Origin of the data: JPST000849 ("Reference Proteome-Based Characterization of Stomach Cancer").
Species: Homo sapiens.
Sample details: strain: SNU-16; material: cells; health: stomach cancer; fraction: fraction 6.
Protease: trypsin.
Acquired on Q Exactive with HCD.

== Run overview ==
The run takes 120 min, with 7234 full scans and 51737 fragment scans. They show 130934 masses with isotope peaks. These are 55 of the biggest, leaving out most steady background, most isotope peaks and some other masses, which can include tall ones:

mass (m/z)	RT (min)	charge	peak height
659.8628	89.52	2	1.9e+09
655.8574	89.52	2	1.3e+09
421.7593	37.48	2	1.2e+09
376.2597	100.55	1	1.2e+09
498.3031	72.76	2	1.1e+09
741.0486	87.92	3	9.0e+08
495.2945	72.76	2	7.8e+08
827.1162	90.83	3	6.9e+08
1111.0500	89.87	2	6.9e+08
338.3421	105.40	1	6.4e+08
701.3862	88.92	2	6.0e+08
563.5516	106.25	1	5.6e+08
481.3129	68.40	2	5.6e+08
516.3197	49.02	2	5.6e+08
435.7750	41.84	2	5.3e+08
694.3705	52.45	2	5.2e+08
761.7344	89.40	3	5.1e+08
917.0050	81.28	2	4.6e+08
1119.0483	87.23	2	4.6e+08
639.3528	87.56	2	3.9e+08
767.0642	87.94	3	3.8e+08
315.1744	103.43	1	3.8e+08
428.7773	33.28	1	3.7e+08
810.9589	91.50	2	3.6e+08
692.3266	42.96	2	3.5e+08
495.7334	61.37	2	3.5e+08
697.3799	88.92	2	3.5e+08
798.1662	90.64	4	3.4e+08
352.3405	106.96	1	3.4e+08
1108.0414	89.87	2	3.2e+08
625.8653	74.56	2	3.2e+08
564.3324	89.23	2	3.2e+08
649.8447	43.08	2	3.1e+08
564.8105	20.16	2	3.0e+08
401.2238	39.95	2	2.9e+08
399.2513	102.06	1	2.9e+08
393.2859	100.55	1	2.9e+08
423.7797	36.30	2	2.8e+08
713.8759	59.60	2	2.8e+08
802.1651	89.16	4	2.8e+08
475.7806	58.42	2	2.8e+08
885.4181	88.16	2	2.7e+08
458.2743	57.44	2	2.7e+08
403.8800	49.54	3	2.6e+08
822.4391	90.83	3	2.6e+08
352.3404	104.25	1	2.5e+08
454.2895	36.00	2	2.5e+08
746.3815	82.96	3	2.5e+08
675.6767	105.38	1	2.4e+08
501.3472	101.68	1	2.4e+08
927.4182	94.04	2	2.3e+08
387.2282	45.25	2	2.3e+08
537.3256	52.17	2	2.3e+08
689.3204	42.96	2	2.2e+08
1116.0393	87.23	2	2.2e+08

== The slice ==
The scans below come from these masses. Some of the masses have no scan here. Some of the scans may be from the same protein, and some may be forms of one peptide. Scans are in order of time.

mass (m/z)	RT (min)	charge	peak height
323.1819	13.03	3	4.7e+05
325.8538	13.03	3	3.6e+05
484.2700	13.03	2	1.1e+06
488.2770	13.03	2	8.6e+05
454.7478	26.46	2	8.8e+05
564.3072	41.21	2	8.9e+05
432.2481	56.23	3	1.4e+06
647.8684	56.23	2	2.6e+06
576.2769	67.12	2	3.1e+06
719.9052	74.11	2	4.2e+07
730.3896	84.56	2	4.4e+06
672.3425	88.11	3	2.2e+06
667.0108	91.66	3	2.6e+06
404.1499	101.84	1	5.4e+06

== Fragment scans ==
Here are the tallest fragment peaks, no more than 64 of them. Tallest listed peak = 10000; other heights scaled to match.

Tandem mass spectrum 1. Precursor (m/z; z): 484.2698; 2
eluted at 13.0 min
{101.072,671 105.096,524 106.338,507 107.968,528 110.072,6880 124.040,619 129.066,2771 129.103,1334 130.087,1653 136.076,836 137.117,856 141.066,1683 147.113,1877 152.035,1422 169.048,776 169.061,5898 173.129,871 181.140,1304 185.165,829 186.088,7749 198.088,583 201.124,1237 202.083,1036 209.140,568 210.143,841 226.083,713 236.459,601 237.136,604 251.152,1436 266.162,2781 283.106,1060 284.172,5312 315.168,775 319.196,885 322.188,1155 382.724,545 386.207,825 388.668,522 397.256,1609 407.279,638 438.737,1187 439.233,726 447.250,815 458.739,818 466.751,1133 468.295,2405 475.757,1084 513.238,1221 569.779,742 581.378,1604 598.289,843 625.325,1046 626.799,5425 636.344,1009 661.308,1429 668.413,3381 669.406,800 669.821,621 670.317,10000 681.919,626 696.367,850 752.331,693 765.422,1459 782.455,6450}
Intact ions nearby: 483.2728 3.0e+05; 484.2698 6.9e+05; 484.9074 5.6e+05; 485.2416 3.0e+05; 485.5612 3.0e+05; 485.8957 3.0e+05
Peak identities: 147.11 y1 | 284.17 y2 | 397.26 y3 | 468.30 y4 | 581.38 y5 | 668.41 y6 | 782.46 y7 | 186.09 b2 | 129.10 y1-H2O | 130.09 y1-NH3 | 266.16 y2-H2O | 765.42 y7-NH3 | 382.72 y7-H2O++ | 447.25 y8-NH3++ | 169.06 b2-NH3 | 283.11 b3-NH3 | 475.76 parent-NH3++ | 173.13 internal SL-CO | 201.12 internal SL | 202.08 internal NS | 251.15 internal LH | 315.17 internal NSL | 322.19 internal ALH | 386.21 internal NSLA | 101.07 Q immonium | 110.07 H immonium
Proposed sequence: GQNSLALHK [99%]
Source protein: Ras-related protein Ral-A (RALA, P11233)

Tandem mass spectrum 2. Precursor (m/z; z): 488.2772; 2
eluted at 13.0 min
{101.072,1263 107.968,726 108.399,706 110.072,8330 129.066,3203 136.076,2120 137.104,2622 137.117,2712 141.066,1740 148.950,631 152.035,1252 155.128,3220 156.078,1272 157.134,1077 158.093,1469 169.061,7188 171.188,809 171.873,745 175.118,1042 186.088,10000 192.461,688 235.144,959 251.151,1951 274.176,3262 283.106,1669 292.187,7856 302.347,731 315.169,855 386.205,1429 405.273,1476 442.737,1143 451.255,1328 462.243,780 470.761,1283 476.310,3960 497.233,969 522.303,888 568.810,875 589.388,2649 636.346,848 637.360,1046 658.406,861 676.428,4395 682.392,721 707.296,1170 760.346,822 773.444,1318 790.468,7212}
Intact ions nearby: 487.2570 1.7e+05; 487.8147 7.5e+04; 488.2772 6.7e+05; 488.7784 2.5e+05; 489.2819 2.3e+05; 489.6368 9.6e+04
Against scan 1, this peptide measures about 8.01 Da heavier. Recurring here: scan 1's b2. Moved by the same mass: that scan's y1 to 155.13, y2 to 292.19, y3 to 405.27, y4 to 476.31, y5 to 589.39.
Peak identities: 155.13 y1 | 292.19 y2 | 405.27 y3 | 476.31 y4 | 589.39 y5 | 676.43 y6 | 790.47 y7 | 186.09 b2 | 137.12 y1-H2O | 274.18 y2-H2O | 658.41 y6-H2O | 773.44 y7-NH3 | 451.26 y8-NH3++ | 169.06 b2-NH3 | 283.11 b3-NH3 | 158.09 a2 | 251.15 internal LH | 315.17 internal NSL | 386.21 internal NSLA | 101.07 Q immonium | 110.07 H immonium
Proposed sequence: GQNSLALHK[+8.0142] [99%]
Source protein: Ras-related protein Ral-A (RALA, P11233)

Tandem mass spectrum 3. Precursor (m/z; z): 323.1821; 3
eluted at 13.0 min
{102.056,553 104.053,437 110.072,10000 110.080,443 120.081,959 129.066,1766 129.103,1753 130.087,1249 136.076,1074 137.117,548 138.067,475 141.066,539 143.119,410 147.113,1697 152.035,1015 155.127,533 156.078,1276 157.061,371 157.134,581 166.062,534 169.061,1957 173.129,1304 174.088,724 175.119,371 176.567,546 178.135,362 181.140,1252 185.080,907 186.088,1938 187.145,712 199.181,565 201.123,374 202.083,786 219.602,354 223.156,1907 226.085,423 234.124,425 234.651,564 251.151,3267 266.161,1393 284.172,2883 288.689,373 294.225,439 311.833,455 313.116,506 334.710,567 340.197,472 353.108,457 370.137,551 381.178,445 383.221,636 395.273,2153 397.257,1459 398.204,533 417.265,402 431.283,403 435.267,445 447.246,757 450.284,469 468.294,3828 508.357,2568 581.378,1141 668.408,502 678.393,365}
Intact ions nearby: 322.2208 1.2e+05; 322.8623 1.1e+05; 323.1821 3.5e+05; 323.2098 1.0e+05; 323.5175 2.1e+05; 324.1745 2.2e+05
The same neutral mass as scan 1, in a different charge state and at about the same time. Recurring here: scan 1's b2, y1, y2, y3, y4, y5 and y6.
Peak identities: 147.11 y1 | 284.17 y2 | 397.26 y3 | 468.29 y4 | 234.65 y4++ | 581.38 y5 | 668.41 y6 | 334.71 y6++ | 186.09 b2 | 129.10 y1-H2O | 130.09 y1-NH3 | 266.16 y2-H2O | 450.28 y4-H2O | 383.22 y7-NH3++ | 447.25 y8-NH3++ | 169.06 b2-NH3 | 370.14 b4-NH3 | 173.13 internal SL-CO | 174.09 internal NS-CO | 201.12 internal SL | 202.08 internal NS | 223.16 internal LH-CO | 251.15 internal LH | 110.07 H immonium
Proposed sequence: GQNSLALHK [99%]
Source protein: Ras-related protein Ral-A (RALA, P11233)

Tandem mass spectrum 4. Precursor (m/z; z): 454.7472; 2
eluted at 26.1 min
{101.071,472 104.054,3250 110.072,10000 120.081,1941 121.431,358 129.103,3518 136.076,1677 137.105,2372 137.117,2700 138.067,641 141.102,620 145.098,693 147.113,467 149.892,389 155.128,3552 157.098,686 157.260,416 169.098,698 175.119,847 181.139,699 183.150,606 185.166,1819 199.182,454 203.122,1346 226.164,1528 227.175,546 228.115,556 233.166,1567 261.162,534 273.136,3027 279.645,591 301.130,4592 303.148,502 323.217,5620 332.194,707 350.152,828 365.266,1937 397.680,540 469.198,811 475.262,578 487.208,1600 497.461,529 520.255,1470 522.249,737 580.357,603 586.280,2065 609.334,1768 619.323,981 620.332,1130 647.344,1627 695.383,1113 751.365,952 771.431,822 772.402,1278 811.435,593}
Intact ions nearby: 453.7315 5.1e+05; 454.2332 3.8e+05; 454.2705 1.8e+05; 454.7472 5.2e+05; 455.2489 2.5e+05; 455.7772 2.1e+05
Peak identities: 155.13 y1 | 226.16 y2 | 323.22 y3 | 771.43 y6 | 301.13 b2 | 487.21 b3 | 586.28 b4 | 137.12 y1-H2O | 469.20 b3-H2O | 273.14 a2 | 141.10 internal PA-CO | 169.10 internal PA | 350.15 internal YW | 110.07 H immonium | 136.08 Y immonium
Proposed sequence: HYWVPAK[+8.0142] [99%]
Source protein: Acyl-coenzyme A thioesterase 8 (ACOT8, O14734)

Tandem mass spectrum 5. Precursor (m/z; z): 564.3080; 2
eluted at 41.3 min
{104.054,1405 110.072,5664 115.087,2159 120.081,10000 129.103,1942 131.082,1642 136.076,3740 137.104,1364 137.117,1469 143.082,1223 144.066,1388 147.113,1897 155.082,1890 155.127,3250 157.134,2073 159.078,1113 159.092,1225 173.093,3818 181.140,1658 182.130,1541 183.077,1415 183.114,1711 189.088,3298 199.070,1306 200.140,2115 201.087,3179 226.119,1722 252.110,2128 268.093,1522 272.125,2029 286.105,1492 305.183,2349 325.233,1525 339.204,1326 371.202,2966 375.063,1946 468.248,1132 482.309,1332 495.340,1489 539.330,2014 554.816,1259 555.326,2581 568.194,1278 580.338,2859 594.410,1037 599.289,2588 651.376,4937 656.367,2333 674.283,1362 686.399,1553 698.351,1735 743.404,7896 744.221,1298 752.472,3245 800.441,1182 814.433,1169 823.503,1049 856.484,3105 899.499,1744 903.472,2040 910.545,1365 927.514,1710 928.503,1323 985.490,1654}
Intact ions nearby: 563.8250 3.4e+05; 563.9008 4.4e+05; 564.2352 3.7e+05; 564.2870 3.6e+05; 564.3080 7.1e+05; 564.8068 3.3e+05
Peak identities: 155.13 y1 | 371.20 y3 | 555.33 y5 | 656.37 y6 | 743.40 y7 | 856.48 y8 | 927.51 y9 | 201.09 b2 | 272.13 b3 | 137.12 y1-H2O | 183.08 b2-H2O | 173.09 a2
Proposed sequence: EAALSTALSEK[+8.0142] [99%]
Source protein: Prelamin-A/C (LMNA, P02545)

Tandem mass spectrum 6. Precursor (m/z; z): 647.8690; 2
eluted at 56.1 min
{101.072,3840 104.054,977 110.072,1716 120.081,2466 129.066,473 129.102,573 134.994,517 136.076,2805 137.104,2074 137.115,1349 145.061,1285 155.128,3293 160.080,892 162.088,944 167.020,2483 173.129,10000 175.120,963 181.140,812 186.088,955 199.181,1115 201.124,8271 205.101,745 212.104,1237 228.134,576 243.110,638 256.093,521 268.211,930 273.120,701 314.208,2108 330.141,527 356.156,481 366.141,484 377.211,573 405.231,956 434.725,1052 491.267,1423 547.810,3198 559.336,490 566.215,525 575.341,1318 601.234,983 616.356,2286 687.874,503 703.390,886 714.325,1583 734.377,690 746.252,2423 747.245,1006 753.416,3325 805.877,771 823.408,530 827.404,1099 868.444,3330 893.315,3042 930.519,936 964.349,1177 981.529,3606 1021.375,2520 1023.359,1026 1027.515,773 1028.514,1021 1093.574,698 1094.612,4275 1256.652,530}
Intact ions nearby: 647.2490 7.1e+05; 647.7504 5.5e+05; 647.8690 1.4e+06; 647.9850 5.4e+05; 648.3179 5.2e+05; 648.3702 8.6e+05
Peak identities: 155.13 y1 | 268.21 y2 | 559.34 y5 | 616.36 y6 | 753.42 y7 | 377.21 y7++ | 868.44 y8 | 434.73 y8++ | 981.53 y9 | 491.27 y9++ | 1094.61 y10 | 547.81 y10++ | 201.12 b2 | 314.21 b3 | 1027.52 b10 | 137.12 y1-H2O | 173.13 a2 | 145.06 internal GS | 110.07 H immonium | 120.08 F immonium
Proposed sequence: TVIIDHGSGFLK[+8.0142] [99%]
Source protein: Actin-like protein 8 (ACTL8, Q9H568)

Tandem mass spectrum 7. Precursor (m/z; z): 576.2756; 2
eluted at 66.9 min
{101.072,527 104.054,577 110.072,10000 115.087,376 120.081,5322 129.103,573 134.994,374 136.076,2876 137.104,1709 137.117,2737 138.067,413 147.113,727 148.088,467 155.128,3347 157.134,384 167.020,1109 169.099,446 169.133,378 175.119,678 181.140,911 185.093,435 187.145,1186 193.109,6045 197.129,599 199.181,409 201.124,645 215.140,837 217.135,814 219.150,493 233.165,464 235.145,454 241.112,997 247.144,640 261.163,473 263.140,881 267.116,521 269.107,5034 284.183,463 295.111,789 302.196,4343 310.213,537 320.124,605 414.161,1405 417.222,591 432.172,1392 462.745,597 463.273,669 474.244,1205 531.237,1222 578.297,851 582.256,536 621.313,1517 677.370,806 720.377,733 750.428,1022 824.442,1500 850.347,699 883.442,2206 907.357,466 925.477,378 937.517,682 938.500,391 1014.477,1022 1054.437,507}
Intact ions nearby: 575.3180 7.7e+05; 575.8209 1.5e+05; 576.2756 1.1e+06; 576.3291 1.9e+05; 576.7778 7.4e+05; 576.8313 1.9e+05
Peak identities: 155.13 y1 | 302.20 y2 | 417.22 y3 | 474.24 y4 | 621.31 y5 | 720.38 y6 | 883.44 y7 | 1014.48 y8 | 269.11 b2 | 432.17 b3 | 531.24 b4 | 850.35 b7 | 137.12 y1-H2O | 284.18 y2-H2O | 414.16 b3-H2O | 241.11 a2 | 219.15 internal VF-CO | 235.15 internal YV-CO | 247.14 internal VF | 263.14 internal YV | 267.12 internal MY-CO | 295.11 internal MY | 320.12 internal FGD | 104.05 M immonium | 110.07 H immonium | 120.08 F immonium | 136.08 Y immonium
Proposed sequence: HMYVFGDFK[+8.0142] [99%]
Source protein: Endoplasmic reticulum resident protein 44 (ERP44, Q9BS26)

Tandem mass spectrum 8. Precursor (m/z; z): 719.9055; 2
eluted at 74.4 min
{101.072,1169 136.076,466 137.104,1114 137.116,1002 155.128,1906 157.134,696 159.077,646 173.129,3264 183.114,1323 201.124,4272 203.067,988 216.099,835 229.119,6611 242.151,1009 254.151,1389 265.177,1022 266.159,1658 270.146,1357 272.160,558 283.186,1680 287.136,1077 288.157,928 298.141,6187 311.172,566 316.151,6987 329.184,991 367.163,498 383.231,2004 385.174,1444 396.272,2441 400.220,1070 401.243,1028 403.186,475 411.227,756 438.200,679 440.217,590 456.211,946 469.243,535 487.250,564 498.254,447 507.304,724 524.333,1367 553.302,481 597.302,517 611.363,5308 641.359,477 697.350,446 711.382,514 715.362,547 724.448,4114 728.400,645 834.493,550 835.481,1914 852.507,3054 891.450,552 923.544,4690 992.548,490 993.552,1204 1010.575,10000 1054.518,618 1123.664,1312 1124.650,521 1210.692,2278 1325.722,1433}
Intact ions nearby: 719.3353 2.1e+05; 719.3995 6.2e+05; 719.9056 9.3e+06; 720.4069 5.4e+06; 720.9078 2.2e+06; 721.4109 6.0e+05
Peak identities: 155.13 y1 | 283.19 y2 | 396.27 y3 | 524.33 y4 | 611.36 y5 | 724.45 y6 | 852.51 y7 | 923.54 y8 | 1010.58 y9 | 1123.66 y10 | 1210.69 y11 | 1325.72 y12 | 229.12 b2 | 316.15 b3 | 715.36 b7 | 137.12 y1-H2O | 265.18 y2-H2O | 266.16 y2-NH3 | 507.30 y4-NH3 | 834.49 y7-H2O | 835.48 y7-NH3 | 993.55 y9-NH3 | 298.14 b3-H2O | 411.23 b4-H2O | 498.25 b5-H2O | 697.35 b7-H2O | 201.12 a2 | 288.16 a3 | 159.08 internal SA | 203.07 internal DS | 216.10 internal SQ | 242.15 internal QL | 254.15 internal LSA-H2O | 272.16 internal LSA | 287.14 internal SAQ | 311.17 internal QLS-H2O | 329.18 internal QLS | 400.22 internal LSAQ | 403.19 internal DSLS | 101.07 Q immonium
Proposed sequence: IDSLSAQLSQLQK[+8.0142] [99%]
Source protein: Prelamin-A/C (LMNA, P02545)

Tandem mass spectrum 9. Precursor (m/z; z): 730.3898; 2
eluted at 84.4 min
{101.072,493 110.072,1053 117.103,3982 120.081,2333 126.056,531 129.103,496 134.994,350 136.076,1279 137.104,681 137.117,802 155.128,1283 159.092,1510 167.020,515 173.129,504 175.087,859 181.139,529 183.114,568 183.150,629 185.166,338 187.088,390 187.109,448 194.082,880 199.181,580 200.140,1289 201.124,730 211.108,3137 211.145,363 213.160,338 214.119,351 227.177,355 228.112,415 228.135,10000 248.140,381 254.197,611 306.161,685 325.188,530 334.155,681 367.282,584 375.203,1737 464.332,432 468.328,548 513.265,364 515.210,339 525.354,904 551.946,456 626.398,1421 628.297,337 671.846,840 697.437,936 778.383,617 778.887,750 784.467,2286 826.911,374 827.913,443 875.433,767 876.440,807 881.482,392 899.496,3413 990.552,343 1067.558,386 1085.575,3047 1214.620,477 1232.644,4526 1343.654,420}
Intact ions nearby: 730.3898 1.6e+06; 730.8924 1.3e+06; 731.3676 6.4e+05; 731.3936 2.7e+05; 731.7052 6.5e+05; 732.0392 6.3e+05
Peak identities: 155.13 y1 | 254.20 y2 | 367.28 y3 | 468.33 y4 | 525.35 y5 | 626.40 y6 | 697.44 y7 | 784.47 y8 | 899.50 y9 | 1085.58 y10 | 1232.64 y11 | 228.14 b2 | 375.20 b3 | 137.12 y1-H2O | 881.48 y9-H2O | 1067.56 y10-H2O | 671.85 y12-H2O++ | 211.11 b2-NH3 | 200.14 a2 | 185.17 internal LV-CO | 213.16 internal LV | 306.16 internal FW-CO | 334.16 internal FW | 101.07 Q immonium | 120.08 F immonium | 159.09 W immonium
Proposed sequence: VQFWDSATGTLVK[+8.0142] [99%]
Source protein: U3 small nucleolar RNA-associated protein 4 homolog (UTP4, Q969X6)

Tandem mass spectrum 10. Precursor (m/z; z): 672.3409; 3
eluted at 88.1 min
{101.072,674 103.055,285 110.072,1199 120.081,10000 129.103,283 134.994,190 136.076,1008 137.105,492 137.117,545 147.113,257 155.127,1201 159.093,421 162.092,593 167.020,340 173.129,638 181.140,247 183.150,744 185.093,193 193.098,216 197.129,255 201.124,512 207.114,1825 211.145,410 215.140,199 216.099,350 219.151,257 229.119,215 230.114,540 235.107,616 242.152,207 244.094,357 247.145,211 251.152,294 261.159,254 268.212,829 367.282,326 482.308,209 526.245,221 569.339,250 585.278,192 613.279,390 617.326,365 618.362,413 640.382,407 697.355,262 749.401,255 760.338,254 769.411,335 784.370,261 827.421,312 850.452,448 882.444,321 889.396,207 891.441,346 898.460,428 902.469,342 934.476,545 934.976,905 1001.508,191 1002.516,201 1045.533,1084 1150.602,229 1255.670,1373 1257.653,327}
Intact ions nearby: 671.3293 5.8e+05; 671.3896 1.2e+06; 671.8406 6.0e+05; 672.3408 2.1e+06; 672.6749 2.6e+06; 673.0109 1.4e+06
Peak identities: 155.13 y1 | 268.21 y2 | 367.28 y3 | 482.31 y4 | 569.34 y5 | 640.38 y6 | 769.41 y7 | 898.46 y8 | 1045.53 y9 | 1255.67 y11 | 934.48 y16++ | 235.11 b2 | 760.34 b6 | 137.12 y1-H2O | 882.44 y15-NH3++ | 902.47 y16-CH4SO++ | 207.11 a2 | 183.15 internal PI-CO | 211.15 internal PI | 216.10 internal SQ | 251.15 internal LH | 261.16 internal IF | 526.25 internal QM[+15.9949]LH | 101.07 Q immonium | 110.07 H immonium | 120.08 F immonium | 934.98 y16++ 13C
Proposed sequence: FSQM[+15.9949]LHPIFEEASDVIK[+8.0142] [99%]
Source protein: Endoplasmic reticulum resident protein 44 (ERP44, Q9BS26)

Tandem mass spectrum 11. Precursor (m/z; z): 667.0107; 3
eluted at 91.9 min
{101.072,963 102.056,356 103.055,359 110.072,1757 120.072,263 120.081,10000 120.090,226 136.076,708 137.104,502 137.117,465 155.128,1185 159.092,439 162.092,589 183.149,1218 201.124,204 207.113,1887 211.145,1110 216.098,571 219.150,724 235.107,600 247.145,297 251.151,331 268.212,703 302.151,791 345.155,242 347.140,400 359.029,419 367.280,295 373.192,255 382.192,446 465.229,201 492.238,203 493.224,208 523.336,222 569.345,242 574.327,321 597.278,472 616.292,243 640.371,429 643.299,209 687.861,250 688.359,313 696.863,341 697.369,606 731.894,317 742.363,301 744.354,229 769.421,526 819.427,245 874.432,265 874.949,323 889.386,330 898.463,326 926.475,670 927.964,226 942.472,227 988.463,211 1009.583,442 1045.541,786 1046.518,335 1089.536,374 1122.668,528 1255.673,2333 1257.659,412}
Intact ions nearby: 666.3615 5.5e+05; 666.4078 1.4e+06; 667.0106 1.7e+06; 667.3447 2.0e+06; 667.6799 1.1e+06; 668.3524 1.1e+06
Compared with scan 10, this peptide measures about 15.99 Da lighter. Shared peaks include that scan's y2, y3, y5, y6, y7, y8, y9 and y11. Moved by the same mass, divided by the ion's charge: scan 10's b6 to 744.35, y16++ to 926.48.
Peak identities: 155.13 y1 | 268.21 y2 | 367.28 y3 | 569.35 y5 | 640.37 y6 | 769.42 y7 | 898.46 y8 | 1045.54 y9 | 1255.67 y11 | 696.86 y12++ | 926.48 y16++ | 235.11 b2 | 744.35 b6 | 137.12 y1-H2O | 687.86 y12-H2O++ | 688.36 y12-NH3++ | 874.43 y15-NH3++ | 345.16 b3-H2O | 207.11 a2 | 183.15 internal PI-CO | 211.15 internal PI | 216.10 internal SQ | 251.15 internal LH | 347.14 internal SQM | 373.19 internal QML | 382.19 internal MLH | 101.07 Q immonium | 102.06 E immonium | 110.07 H immonium | 120.08 F immonium
Proposed sequence: FSQMLHPIFEEASDVIK[+8.0142] [99%]
Source protein: Endoplasmic reticulum resident protein 44 (ERP44, Q9BS26)

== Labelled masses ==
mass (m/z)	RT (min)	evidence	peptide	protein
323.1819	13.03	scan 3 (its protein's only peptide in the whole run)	GQNSLALHK	RALA (rests on one peptide)
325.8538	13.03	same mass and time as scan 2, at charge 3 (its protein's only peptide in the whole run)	GQNSLALHK[+8.0142]	RALA (rests on one peptide)
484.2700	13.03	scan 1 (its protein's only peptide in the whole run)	GQNSLALHK	RALA (rests on one peptide)
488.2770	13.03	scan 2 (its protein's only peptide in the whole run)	GQNSLALHK[+8.0142]	RALA (rests on one peptide)
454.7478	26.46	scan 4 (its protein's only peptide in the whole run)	HYWVPAK[+8.0142]	ACOT8 (rests on one peptide)
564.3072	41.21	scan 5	EAALSTALSEK[+8.0142]	LMNA
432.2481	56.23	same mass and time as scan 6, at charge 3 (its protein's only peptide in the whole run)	TVIIDHGSGFLK[+8.0142]	ACTL8 (rests on one peptide)
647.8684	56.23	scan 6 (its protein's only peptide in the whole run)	TVIIDHGSGFLK[+8.0142]	ACTL8 (rests on one peptide)
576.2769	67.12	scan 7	HMYVFGDFK[+8.0142]	ERP44
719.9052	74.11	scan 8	IDSLSAQLSQLQK[+8.0142]	LMNA
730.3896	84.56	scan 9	VQFWDSATGTLVK[+8.0142]	UTP4
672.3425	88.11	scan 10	FSQM[+15.9949]LHPIFEEASDVIK[+8.0142]	ERP44
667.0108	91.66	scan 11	FSQMLHPIFEEASDVIK[+8.0142]	ERP44
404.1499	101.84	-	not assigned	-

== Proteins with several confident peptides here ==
- Scans 5 and 8: 2 peptides of Prelamin-A/C (LMNA, P02545). These scans cover residues 145-155 and 299-311 of its 664 residues.
- Scans 7, 10 and 11: 2 peptides of Endoplasmic reticulum resident protein 44 (ERP44, Q9BS26). These scans cover residues 60-76 and 328-336 of its 406 residues.